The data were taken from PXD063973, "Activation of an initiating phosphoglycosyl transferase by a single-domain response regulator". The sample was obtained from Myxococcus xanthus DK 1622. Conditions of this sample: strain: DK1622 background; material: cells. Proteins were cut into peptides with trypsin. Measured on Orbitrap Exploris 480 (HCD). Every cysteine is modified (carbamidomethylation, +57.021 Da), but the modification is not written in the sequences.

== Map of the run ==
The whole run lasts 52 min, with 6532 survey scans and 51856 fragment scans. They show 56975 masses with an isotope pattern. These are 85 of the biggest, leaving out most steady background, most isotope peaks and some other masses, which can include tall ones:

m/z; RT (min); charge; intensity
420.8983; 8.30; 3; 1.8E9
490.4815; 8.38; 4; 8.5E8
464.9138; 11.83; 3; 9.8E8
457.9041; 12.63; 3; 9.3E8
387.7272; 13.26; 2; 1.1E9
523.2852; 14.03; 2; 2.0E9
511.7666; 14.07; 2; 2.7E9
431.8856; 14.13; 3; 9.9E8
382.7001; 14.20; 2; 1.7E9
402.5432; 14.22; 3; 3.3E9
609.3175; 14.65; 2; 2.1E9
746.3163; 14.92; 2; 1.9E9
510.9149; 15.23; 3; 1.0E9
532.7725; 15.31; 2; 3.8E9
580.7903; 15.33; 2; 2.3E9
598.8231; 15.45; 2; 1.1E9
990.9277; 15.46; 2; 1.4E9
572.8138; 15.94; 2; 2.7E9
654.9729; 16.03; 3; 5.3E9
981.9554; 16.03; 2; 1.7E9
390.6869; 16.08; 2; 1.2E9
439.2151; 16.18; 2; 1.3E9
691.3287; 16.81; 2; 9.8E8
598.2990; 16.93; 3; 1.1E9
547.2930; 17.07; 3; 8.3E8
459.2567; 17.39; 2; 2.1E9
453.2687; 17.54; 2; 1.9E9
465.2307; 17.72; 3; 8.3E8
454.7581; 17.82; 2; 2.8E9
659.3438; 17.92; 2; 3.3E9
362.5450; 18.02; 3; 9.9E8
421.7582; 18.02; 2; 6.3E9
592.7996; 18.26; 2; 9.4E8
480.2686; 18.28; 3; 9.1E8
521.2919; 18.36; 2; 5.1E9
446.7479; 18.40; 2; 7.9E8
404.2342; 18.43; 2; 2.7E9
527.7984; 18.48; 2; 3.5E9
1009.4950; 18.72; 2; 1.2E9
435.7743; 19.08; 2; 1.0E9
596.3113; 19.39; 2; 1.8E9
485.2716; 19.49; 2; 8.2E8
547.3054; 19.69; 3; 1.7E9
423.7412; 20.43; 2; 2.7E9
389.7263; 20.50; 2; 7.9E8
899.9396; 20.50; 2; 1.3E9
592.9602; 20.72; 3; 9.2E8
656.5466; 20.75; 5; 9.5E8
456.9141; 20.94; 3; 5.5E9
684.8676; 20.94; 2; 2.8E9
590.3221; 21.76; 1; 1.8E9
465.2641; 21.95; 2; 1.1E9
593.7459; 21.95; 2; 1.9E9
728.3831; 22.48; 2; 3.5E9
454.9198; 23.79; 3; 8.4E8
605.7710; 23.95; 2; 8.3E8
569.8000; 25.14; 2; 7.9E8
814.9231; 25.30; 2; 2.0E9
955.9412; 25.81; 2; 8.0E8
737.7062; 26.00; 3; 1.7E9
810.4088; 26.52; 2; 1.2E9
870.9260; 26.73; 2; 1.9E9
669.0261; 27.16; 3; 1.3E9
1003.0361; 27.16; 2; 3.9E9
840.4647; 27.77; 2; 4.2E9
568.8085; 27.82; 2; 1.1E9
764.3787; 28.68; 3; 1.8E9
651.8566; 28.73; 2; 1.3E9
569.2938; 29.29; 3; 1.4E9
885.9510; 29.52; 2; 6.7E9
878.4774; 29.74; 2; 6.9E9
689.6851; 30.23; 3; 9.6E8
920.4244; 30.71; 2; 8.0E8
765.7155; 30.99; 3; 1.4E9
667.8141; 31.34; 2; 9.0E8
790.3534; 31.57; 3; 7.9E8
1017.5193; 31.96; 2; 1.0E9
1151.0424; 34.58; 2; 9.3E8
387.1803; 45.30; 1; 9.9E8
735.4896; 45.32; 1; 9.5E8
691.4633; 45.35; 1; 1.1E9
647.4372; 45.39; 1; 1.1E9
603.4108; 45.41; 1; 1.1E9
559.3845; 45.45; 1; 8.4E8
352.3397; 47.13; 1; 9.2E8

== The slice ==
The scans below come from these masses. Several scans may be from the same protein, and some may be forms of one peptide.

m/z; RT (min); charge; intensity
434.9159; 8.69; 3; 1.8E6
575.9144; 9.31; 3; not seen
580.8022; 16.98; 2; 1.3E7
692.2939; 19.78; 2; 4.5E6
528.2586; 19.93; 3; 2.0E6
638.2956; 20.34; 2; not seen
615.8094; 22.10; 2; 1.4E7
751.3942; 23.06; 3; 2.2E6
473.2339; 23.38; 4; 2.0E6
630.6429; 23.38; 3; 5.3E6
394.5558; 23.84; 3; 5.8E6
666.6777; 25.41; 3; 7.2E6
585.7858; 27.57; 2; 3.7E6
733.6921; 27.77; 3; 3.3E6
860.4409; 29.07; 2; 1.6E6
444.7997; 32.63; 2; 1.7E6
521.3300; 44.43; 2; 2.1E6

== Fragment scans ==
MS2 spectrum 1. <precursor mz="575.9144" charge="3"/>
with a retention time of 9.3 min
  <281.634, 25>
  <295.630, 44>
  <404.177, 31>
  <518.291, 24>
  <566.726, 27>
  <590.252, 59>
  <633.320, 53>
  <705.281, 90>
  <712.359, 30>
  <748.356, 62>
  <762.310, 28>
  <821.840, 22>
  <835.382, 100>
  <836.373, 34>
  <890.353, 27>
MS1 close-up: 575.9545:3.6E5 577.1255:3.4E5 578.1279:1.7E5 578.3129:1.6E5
Annotation:
y5	518.291
y6	633.320
y7	748.356
y8	835.382
b3	404.177
b4	590.252
b4 2+	295.630
b5	705.281
b6	762.310
b7	890.353
Top candidate: RCSWDGQSDDATQAK selected as M+1 [high]
Source protein: DUF262 domain-containing protein (MXAN_0599, Q1DEQ6)

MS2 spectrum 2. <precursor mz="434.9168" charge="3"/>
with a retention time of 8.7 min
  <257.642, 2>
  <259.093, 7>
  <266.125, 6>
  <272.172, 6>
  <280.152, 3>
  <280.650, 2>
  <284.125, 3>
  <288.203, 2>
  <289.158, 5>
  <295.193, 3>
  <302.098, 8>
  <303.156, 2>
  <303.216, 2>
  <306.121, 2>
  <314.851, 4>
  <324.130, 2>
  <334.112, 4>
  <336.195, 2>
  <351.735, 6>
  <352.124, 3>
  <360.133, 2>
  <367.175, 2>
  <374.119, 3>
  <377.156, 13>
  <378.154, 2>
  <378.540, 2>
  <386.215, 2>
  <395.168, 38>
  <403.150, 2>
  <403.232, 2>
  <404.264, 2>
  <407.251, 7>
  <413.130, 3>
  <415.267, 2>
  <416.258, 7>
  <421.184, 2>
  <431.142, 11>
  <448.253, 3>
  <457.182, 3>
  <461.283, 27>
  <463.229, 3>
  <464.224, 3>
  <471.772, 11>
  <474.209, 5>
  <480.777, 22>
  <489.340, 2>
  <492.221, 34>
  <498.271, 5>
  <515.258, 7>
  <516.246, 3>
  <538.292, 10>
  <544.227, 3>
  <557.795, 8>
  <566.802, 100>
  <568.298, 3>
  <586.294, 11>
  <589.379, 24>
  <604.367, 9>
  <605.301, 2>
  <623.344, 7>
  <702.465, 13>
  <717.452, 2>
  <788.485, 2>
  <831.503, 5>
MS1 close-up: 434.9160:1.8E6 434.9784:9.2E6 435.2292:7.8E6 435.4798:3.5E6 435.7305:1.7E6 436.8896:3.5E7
Annotation:
y4	489.340
y5	604.367
y6	717.452
y7	788.485
b3	386.215
b4	515.258
b5	586.294
Top candidate: RQTEAIDTLKK [fairly high]
Source protein: DUF262 domain-containing protein (MXAN_0599, Q1DEQ6)
Looks chimeric with: AHGEPLGDEEIKGTKR [z=4] - b3 266.125, y2 303.216, b4 395.168, y3 404.264, y4 461.283, b5 492.221, y5 589.379, b6 605.301, y6 702.465, y7 831.503

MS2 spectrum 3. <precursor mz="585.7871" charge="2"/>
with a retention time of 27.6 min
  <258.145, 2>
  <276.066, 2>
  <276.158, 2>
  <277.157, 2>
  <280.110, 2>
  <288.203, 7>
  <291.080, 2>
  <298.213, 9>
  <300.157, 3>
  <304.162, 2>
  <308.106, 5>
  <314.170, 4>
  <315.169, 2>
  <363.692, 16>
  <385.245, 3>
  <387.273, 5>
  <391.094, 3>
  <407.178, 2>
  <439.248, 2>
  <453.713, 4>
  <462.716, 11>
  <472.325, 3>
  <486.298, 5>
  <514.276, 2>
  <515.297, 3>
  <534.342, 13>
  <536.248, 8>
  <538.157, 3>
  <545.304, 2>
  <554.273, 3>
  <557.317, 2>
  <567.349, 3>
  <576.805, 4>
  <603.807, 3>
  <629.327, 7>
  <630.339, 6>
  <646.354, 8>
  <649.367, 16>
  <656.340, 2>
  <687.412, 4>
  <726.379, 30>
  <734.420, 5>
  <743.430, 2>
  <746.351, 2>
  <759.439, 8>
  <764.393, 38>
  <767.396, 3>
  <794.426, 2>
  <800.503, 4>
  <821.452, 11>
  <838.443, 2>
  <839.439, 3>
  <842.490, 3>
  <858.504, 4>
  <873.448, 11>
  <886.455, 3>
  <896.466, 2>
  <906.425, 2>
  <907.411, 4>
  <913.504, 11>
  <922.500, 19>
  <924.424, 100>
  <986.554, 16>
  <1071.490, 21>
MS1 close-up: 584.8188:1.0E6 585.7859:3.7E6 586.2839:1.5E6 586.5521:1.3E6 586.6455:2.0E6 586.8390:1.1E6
Annotation:
y2	288.203
y3	387.273
y4	534.342
y5	649.367
y6	764.393
y7	924.424
y7 2+	462.716
y8	1071.490
y8 2+	536.248
b3	407.178
y7-H2O 2+	453.713
internal CD	276.066
internal FC-CO	280.110
internal FC	308.106
internal CDD	391.094
internal FCDD	538.157
Top candidate: VFCDDFVLR [fairly high]
Source protein: DUF262 domain-containing protein (MXAN_0599, Q1DEQ6)
Looks chimeric with: LAEVLTEALGR [z=2] - b3 314.170, y5 545.304, y6 646.354, y7 759.439, y8 858.504

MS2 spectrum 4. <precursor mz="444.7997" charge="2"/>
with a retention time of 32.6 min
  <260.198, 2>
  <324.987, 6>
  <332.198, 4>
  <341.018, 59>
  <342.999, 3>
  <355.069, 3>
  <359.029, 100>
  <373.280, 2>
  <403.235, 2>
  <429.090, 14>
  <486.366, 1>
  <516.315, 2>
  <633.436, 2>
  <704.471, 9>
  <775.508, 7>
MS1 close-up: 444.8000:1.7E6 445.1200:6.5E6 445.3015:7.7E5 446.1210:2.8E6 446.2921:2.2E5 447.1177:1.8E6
Annotation:
y2	260.198
y3	373.280
y4	486.366
y5	633.436
y6	704.471
y7	775.508
b4	403.235
b5	516.315
Top candidate: LAAFLLIK [fairly high]
Source protein: DUF262 domain-containing protein (MXAN_0599, Q1DEQ6)

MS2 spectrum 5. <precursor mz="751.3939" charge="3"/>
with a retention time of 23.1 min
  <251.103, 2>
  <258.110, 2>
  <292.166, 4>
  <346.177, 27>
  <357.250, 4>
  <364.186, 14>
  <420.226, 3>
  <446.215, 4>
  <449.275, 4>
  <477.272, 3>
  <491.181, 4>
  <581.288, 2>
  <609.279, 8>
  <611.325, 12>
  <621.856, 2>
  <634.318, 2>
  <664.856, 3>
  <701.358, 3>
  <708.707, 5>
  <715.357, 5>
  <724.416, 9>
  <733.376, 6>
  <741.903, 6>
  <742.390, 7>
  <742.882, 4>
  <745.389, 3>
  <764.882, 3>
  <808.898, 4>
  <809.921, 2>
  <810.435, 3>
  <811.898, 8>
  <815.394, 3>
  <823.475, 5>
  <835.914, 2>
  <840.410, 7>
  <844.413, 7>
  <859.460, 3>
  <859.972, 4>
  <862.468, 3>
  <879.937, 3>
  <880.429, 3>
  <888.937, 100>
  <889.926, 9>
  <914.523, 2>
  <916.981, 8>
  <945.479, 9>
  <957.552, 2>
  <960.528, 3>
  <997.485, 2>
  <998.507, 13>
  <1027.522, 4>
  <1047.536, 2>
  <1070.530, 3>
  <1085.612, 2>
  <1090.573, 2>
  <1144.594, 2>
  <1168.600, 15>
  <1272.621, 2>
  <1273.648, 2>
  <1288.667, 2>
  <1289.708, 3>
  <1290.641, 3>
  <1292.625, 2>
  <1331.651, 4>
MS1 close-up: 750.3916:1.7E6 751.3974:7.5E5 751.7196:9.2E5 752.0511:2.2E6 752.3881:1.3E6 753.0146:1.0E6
Annotation:
y5	611.325
y6	724.416
y7	823.475
y8	960.528
y11	1289.708
y14 2+	809.921
y15 2+	859.460
y16 2+	916.981
y17 2+	998.507
y18 3+	708.707
b4	420.226
b6	634.318
b12	1292.625
b13 2+	715.357
b14 2+	764.882
b9-H2O	945.479
precursor-H2O 3+	745.389
Top candidate: GAKYDVDTITVEHVLPQNPR [fairly high]
Source protein: DUF262 domain-containing protein (MXAN_0599, Q1DEQ6)

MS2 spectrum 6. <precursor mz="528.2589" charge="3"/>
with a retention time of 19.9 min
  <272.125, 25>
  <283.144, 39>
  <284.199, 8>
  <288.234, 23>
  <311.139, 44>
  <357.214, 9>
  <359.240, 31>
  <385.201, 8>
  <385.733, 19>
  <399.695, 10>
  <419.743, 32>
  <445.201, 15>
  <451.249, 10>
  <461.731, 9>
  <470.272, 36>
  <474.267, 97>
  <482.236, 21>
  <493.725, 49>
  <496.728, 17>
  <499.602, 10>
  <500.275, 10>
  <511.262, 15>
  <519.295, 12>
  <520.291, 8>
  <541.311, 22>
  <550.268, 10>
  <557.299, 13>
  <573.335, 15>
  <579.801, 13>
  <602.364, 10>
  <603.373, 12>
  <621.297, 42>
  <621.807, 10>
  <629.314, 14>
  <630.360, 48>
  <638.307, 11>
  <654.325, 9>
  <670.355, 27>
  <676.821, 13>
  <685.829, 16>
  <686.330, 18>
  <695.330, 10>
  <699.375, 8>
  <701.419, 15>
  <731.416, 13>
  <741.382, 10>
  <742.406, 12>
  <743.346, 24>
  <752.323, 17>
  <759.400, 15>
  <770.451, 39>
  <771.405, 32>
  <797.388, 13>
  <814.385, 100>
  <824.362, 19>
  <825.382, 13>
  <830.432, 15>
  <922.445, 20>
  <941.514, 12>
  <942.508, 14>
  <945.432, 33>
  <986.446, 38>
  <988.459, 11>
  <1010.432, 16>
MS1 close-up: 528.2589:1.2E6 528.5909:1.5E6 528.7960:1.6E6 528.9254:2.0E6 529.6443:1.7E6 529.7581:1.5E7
Annotation:
y3	359.240
y4	474.267
y5	573.335
y6	630.360
y7	759.400
b6	638.307
b7	695.330
b8	824.362
b10	1010.432
y7-H2O	741.382
Top candidate: GWGHTVGEEGVDALR [high]
Source protein: Transporter (MXAN_6976, Q1CWY2)

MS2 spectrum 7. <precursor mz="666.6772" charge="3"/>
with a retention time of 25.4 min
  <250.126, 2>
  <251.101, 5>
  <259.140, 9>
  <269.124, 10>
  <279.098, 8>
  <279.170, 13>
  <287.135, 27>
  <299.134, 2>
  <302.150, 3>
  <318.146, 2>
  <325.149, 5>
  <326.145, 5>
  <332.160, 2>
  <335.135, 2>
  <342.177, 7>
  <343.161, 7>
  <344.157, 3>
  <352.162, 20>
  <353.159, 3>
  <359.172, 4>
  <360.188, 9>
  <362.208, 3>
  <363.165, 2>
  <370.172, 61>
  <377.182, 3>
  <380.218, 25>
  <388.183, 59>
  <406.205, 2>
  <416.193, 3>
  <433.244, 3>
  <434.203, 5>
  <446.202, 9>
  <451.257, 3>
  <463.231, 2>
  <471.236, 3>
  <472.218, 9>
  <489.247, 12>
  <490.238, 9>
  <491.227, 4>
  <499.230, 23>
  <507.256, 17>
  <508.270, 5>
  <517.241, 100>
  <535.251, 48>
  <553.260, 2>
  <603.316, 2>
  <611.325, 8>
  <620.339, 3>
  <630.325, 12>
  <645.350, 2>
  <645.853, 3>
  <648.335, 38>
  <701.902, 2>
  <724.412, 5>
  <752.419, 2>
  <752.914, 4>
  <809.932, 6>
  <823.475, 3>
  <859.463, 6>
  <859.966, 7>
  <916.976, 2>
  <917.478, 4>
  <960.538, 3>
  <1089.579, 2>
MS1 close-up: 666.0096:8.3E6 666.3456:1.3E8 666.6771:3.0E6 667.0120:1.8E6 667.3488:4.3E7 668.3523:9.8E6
Annotation:
y5	611.325
y6	724.412
y7	823.475
y8	960.538
y9	1089.579
y11 2+	645.350
y12 2+	701.902
y13 2+	752.419
y14 2+	809.932
y15 2+	859.463
y16 2+	916.976
b2	279.098
a2	251.101
y11 2+ 13C	645.853
y13 2+ 13C	752.914
y15 2+ 13C	859.966
y16 2+ 13C	917.478
Top candidate: YDVDTITVEHVLPQNPR selected as M+2 [fairly high]
Source protein: DUF262 domain-containing protein (MXAN_0599, Q1DEQ6)

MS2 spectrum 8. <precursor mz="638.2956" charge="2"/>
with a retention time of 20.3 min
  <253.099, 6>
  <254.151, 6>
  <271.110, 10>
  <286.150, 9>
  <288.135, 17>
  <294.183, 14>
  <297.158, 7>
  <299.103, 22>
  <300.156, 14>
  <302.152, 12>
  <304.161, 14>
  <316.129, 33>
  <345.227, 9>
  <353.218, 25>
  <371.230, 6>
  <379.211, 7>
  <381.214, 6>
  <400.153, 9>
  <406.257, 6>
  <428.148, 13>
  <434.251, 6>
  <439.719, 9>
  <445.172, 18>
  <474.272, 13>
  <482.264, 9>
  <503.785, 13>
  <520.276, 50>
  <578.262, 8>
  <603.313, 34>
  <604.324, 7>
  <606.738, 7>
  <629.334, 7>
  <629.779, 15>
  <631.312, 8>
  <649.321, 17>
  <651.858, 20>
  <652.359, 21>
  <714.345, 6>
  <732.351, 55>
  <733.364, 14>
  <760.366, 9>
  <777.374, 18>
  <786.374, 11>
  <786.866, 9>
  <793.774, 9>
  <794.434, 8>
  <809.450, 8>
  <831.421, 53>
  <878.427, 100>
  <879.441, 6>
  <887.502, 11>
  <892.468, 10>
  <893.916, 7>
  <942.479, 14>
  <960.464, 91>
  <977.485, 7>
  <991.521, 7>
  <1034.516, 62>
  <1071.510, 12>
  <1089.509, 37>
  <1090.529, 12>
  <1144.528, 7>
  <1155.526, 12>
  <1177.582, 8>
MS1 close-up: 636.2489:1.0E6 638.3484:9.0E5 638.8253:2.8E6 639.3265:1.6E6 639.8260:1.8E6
Annotation:
y3	345.227
y4	474.272
y5	603.313
y6	732.351
y7	831.421
y8	960.464
y9	1089.509
b2	316.129
b3	445.172
y6-H2O	714.345
y9-H2O	1071.510
a2	288.135
precursor-NH3 2+	629.779
Top candidate: WEEVEEEIGR [high]
Source protein: DUF262 domain-containing protein (MXAN_0599, Q1DEQ6)
Looks chimeric with: ELGVTQEPEFK [z=2] - y2 294.183, b3 300.156, y4 520.276, y5 649.321, y6 777.374, y7 878.427, y9 1034.516

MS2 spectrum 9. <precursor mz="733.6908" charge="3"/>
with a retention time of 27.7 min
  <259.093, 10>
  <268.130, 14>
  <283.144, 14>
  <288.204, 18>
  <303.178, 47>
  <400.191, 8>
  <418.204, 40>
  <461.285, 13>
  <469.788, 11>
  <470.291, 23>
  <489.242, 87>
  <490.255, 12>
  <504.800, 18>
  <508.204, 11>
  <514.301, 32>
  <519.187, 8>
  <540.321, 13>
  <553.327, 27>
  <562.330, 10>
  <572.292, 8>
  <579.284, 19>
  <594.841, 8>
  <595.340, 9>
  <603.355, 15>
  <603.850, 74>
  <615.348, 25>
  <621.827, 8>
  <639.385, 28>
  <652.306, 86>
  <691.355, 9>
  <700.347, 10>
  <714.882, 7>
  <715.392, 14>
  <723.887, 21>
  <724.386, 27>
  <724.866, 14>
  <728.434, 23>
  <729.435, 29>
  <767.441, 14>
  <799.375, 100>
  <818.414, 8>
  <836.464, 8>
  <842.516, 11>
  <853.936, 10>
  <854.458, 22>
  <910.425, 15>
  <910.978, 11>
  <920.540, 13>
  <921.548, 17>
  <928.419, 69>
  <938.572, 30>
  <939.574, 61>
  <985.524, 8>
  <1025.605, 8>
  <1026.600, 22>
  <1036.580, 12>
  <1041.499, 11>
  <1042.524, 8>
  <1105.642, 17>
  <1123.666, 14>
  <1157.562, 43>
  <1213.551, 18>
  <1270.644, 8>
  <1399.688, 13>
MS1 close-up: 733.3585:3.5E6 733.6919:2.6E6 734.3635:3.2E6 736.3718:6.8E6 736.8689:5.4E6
Annotation:
y3	303.178
y4	418.204
y5	489.242
y6	652.306
y7	799.375
y7 2+	400.191
y8	928.419
y9	1041.499
y11	1213.551
b7	639.385
b9	767.441
b11	985.524
b13	1157.562
b13 2+	579.284
b14	1270.644
b15	1399.688
b15 2+	700.347
b10-H2O	836.464
Top candidate: SKGGPIVGASMGDLEFYAN[+0.9840]GAR selected as M+1 [fairly high]
Source protein: Uncharacterized protein (MXAN_7354, Q1CVW1)

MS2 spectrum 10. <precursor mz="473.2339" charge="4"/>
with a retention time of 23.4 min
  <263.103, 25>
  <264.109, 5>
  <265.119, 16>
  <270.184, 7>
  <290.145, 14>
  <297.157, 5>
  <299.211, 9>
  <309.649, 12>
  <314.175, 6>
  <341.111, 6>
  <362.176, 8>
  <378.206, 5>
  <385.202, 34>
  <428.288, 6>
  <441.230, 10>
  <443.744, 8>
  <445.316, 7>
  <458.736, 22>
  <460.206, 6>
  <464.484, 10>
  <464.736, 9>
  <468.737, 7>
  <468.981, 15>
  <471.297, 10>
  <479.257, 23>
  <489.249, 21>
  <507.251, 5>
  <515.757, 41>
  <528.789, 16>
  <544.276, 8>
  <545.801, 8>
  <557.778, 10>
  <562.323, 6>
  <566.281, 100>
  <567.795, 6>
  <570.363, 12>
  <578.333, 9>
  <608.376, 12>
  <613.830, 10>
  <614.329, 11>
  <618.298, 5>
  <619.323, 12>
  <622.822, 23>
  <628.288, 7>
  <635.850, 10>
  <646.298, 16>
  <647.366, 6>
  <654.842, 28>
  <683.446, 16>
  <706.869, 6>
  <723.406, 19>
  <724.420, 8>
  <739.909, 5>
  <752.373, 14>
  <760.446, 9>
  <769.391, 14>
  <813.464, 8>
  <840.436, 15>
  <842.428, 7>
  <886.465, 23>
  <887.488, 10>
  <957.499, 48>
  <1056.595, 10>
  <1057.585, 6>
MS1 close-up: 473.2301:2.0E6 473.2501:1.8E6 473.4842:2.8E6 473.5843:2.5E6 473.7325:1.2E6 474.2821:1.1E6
Annotation:
y2	290.145
y6	769.391
y6 2+	385.202
y7 2+	458.736
y8 2+	515.757
y9 2+	566.281
y10 2+	622.822
b4	460.206
y6-NH3	752.373
y8-NH3 2+	507.251
precursor-H2O 4+	468.737
precursor-NH3 4+	468.981
Top candidate: DKSEWLTNFPRPEDR [high]
Source protein: DUF262 domain-containing protein (MXAN_0599, Q1DEQ6)
Looks chimeric with: FDVVAYDYGLKK [z=3] - b2 263.103, y4 445.316, y5 608.376, y6 723.406, y7 886.465, y8 957.499

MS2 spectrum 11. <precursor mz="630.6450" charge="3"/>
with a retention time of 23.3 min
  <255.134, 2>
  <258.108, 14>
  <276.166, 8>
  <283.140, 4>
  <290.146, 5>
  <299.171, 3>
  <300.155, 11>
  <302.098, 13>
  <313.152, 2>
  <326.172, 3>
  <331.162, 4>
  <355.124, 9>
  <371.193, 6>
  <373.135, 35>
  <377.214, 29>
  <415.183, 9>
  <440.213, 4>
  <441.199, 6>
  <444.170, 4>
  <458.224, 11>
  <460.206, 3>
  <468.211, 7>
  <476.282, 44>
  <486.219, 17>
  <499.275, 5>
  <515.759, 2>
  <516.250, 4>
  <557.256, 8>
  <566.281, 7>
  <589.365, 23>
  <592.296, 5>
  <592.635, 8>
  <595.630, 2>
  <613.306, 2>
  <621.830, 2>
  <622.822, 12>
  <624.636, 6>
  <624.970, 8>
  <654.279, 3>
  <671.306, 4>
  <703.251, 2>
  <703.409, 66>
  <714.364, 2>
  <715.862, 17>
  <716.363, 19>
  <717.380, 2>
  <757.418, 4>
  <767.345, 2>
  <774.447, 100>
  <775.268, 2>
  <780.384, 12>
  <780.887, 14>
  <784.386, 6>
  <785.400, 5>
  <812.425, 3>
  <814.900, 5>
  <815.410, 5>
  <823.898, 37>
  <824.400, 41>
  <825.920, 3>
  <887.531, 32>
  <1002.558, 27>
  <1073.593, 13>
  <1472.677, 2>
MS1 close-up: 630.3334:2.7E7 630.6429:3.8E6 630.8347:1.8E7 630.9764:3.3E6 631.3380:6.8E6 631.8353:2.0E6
Same neutral mass as scan 10, in a different charge state and at about the same time. The peaks in common include that scan's b4, y2, y8 2+, y9 2+ and y10 2+.
Annotation:
y2	290.146
y8 2+	515.759
y9 2+	566.281
y10 2+	622.822
y11 2+	715.862
y12 2+	780.384
y13 2+	823.898
b3	331.162
b4	460.206
y13-H2O 2+	814.900
b3-H2O	313.152
precursor-H2O 3+	624.636
precursor-NH3 3+	624.970
y11 2+ 13C	716.363
y12 2+ 13C	780.887
y13 2+ 13C	824.400
Top candidate: DKSEWLTNFPRPEDR [high]
Source protein: DUF262 domain-containing protein (MXAN_0599, Q1DEQ6)
Looks chimeric with: ADADLANIVTTR [z=2] - b3 258.108, y2 276.166, b4 373.135, y3 377.214, y4 476.282, b5 486.219, b6 557.256, y5 589.365, y6 703.409, y7 774.447, b8 784.386, y8 887.531, y9 1002.558, y10 1073.593

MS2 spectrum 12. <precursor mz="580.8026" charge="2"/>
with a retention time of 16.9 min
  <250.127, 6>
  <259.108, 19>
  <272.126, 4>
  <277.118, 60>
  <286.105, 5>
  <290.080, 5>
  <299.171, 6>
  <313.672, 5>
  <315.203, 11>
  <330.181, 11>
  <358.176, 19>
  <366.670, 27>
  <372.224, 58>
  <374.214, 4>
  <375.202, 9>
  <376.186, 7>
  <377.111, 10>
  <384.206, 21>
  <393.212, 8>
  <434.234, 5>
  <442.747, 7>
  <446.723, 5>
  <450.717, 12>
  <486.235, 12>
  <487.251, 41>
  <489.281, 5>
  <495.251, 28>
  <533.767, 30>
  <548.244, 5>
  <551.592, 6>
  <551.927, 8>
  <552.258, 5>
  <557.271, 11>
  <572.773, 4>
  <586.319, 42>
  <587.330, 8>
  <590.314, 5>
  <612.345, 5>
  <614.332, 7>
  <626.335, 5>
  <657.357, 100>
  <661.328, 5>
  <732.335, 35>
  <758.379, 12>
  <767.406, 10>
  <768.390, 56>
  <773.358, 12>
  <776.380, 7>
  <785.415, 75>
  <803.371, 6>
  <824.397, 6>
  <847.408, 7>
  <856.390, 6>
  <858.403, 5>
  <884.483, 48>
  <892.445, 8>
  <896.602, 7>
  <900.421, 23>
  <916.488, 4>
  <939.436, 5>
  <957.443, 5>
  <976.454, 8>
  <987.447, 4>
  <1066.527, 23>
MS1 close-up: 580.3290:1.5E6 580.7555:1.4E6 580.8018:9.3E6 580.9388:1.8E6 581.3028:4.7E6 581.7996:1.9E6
Annotation:
y3	315.203
y4	372.224
y5	487.251
y6	586.319
y7	657.357
y8	785.415
y8 2+	393.212
y9	884.483
y9 2+	442.747
b2	277.118
b3	376.186
y8-H2O	767.406
y8-NH3	768.390
y8-H2O 2+	384.206
y9-NH3 2+	434.234
b2-H2O	259.108
b3-H2O	358.176
b4-H2O	486.235
b5-H2O	557.271
internal VDG	272.126
internal VQA	299.171
internal FVQ	375.202
Top candidate: EFVQAVDGPAK [high]
Source protein: DUF262 domain-containing protein (MXAN_0599, Q1DEQ6)

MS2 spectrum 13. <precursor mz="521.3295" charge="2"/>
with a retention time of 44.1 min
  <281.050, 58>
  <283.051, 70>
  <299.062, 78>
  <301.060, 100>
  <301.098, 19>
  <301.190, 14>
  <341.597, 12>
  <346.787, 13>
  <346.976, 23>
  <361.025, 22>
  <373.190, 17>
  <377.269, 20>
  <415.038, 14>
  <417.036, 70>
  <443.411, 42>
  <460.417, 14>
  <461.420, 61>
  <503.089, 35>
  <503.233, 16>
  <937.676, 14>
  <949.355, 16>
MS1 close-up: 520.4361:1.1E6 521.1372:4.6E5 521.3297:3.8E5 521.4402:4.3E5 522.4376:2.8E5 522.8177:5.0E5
Annotation: no assignments
Top candidate: none found

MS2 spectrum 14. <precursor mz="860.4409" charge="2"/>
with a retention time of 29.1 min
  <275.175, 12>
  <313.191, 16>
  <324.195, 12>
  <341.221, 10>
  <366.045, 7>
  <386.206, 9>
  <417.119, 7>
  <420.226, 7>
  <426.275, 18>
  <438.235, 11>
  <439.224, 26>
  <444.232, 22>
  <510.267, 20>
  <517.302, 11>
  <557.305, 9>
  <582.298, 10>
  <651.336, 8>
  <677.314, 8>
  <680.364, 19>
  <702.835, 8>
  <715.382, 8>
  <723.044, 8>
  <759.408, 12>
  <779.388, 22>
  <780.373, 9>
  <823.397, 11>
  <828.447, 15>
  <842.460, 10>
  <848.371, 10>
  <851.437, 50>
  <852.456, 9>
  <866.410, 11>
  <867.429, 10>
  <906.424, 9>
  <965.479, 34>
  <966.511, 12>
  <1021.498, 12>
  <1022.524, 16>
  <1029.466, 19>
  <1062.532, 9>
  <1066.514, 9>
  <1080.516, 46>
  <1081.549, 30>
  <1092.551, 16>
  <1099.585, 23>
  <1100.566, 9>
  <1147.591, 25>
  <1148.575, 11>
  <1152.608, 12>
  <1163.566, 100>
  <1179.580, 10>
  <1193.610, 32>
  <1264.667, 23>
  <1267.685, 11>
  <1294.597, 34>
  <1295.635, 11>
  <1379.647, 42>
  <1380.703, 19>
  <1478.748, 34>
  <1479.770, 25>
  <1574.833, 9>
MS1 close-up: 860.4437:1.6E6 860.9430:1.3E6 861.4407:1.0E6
Annotation:
y2	275.175
y4	517.302
y5	680.364
y8	965.479
y9	1080.516
y10	1193.610
y11	1264.667
y12	1379.647
y13	1478.748
b3	341.221
y3-H2O	386.206
y9-H2O	1062.532
y14-NH3	1574.833
b3-NH3	324.195
b4-H2O	438.235
b4-NH3	439.224
b5-NH3	510.267
b10-H2O	1022.524
precursor-H2O 2+	851.437
Top candidate: QLVDALDGEVYLEQK [high]
Source protein: DUF262 domain-containing protein (MXAN_0599, Q1DEQ6)

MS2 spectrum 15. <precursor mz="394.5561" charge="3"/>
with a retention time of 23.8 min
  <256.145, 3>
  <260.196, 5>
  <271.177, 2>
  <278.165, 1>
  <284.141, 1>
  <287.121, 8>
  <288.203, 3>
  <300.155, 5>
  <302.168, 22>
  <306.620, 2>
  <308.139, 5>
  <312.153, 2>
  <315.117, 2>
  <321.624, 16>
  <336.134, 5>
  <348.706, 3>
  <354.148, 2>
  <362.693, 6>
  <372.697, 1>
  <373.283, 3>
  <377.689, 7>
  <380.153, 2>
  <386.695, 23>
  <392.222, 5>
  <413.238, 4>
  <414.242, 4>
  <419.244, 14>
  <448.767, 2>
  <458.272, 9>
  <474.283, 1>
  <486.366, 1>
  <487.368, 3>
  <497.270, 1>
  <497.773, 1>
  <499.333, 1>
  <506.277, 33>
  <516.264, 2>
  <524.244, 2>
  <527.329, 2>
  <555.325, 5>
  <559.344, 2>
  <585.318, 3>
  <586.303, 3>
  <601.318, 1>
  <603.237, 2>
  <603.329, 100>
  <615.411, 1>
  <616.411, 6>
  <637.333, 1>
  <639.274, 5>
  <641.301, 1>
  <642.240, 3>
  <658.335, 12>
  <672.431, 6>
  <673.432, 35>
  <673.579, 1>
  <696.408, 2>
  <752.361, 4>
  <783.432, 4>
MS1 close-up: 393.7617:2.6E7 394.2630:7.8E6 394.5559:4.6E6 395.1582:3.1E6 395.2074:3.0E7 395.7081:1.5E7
Annotation:
y2	260.196
y3	373.283
y5	559.344
y6	696.408
y6 2+	348.706
y7	783.432
y7 2+	392.222
y8 2+	448.767
y9 2+	506.277
y9-H2O 2+	497.270
y9-H2O 2+ 13C	497.773
Top candidate: GLDLSHADILK [fairly high]
Source protein: DUF262 domain-containing protein (MXAN_0599, Q1DEQ6)

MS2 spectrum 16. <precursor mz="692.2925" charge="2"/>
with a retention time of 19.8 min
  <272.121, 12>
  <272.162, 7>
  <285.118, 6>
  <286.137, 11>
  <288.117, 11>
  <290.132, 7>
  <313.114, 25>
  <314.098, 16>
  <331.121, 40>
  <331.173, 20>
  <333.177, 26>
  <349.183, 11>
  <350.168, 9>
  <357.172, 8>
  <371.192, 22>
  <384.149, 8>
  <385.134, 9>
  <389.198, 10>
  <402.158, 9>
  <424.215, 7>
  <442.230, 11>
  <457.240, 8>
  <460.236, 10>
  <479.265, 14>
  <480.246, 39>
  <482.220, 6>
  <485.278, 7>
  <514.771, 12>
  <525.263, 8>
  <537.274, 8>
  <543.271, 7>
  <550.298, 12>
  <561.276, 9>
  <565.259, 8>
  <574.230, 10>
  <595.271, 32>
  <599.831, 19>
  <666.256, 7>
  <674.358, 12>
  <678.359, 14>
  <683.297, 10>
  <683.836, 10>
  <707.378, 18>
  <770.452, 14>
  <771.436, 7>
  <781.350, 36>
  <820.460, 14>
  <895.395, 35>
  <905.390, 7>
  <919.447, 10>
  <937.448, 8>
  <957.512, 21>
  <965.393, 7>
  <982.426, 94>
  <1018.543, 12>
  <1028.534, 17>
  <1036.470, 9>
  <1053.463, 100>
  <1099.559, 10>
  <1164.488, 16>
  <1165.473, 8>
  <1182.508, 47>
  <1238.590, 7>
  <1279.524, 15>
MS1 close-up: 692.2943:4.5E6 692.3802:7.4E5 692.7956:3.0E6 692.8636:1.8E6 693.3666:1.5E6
Annotation:
y3	333.177
y4	480.246
y5	595.271
y6	781.350
y7	895.395
y8	982.426
y9	1053.463
y10	1182.508
b3	331.121
b4	402.158
y8-NH3	965.393
y10-H2O	1164.488
y10-NH3	1165.473
b3-H2O	313.114
b3-NH3	314.098
b4-H2O	384.149
b4-NH3	385.134
internal SEA	288.117
Top candidate: NSEASNWDFGEK [high]
Source protein: DUF262 domain-containing protein (MXAN_0599, Q1DEQ6)

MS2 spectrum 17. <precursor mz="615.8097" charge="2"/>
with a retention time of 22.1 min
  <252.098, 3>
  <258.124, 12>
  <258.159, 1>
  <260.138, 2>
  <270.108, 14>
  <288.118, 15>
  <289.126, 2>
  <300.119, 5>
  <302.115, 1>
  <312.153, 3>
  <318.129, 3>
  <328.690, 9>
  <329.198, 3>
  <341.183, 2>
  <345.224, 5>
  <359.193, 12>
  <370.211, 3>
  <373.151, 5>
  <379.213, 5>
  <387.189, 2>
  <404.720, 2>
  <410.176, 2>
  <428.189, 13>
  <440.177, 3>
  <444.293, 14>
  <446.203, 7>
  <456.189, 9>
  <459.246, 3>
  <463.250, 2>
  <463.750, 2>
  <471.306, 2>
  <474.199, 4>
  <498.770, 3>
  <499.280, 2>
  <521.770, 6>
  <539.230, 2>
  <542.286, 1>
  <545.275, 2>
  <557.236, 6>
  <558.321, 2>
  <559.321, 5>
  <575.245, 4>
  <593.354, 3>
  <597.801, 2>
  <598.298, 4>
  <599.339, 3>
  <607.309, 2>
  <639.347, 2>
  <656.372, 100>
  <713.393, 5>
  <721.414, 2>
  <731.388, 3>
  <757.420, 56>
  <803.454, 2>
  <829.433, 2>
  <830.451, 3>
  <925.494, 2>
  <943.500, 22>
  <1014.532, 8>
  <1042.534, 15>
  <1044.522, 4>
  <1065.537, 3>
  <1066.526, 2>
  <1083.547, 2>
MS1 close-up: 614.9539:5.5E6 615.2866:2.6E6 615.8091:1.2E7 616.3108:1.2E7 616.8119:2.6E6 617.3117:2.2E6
Annotation:
y3	345.224
y4	444.293
y5	559.321
y6	656.372
y6 2+	328.690
y7	757.420
y7 2+	379.213
y8	943.500
y9	1014.532
b3	288.118
b4	474.199
b5	575.245
y6-NH3	639.347
y7-H2O 2+	370.211
y8-H2O	925.494
y8-H2O 2+	463.250
y9-H2O 2+	498.770
y10-H2O	1083.547
b3-H2O	270.108
b4-H2O	456.189
b5-H2O	557.236
a4	446.203
internal AW	258.124
internal PDV	312.153
y8-H2O 2+ 13C	463.750
Top candidate: ESAWTPDVVAR [high]
Source protein: DUF262 domain-containing protein (MXAN_0599, Q1DEQ6)

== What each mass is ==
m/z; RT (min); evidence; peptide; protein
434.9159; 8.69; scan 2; RQTEAIDTLKK; DUF262 domain-containing protein (Q1DEQ6)
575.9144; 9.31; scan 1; RCSWDGQSDDATQAK selected as M+1; DUF262 domain-containing protein (Q1DEQ6)
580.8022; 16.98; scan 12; EFVQAVDGPAK; DUF262 domain-containing protein (Q1DEQ6)
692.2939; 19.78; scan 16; NSEASNWDFGEK; DUF262 domain-containing protein (Q1DEQ6)
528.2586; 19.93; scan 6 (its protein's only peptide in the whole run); GWGHTVGEEGVDALR; Transporter (Q1CWY2) (rests on one peptide)
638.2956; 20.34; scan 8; WEEVEEEIGR; DUF262 domain-containing protein (Q1DEQ6)
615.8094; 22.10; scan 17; ESAWTPDVVAR; DUF262 domain-containing protein (Q1DEQ6)
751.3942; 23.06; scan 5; GAKYDVDTITVEHVLPQNPR; DUF262 domain-containing protein (Q1DEQ6)
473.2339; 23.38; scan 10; DKSEWLTNFPRPEDR; DUF262 domain-containing protein (Q1DEQ6)
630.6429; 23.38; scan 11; DKSEWLTNFPRPEDR; DUF262 domain-containing protein (Q1DEQ6)
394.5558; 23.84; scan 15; GLDLSHADILK; DUF262 domain-containing protein (Q1DEQ6)
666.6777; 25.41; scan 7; YDVDTITVEHVLPQNPR selected as M+2; DUF262 domain-containing protein (Q1DEQ6)
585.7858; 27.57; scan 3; VFCDDFVLR; DUF262 domain-containing protein (Q1DEQ6)
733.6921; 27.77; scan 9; SKGGPIVGASMGDLEFYAN[+0.9840]GAR selected as M+1; Uncharacterized protein (Q1CVW1)
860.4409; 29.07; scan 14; QLVDALDGEVYLEQK; DUF262 domain-containing protein (Q1DEQ6)
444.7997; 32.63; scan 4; LAAFLLIK; DUF262 domain-containing protein (Q1DEQ6)
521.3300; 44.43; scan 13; no label; -

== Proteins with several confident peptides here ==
- Scans 1, 2, 3, 4, 5, 7, 8, 10, 11, 12, 14, 15, 16 and 17: 13 peptides of DUF262 domain-containing protein (MXAN_0599, Q1DEQ6). These scans cover residues 13-21, 139-149, 218-228, 248-257, 315-329, 372-379, 418-432, 449-483, 500-511 and 534-555 of its 560 residues.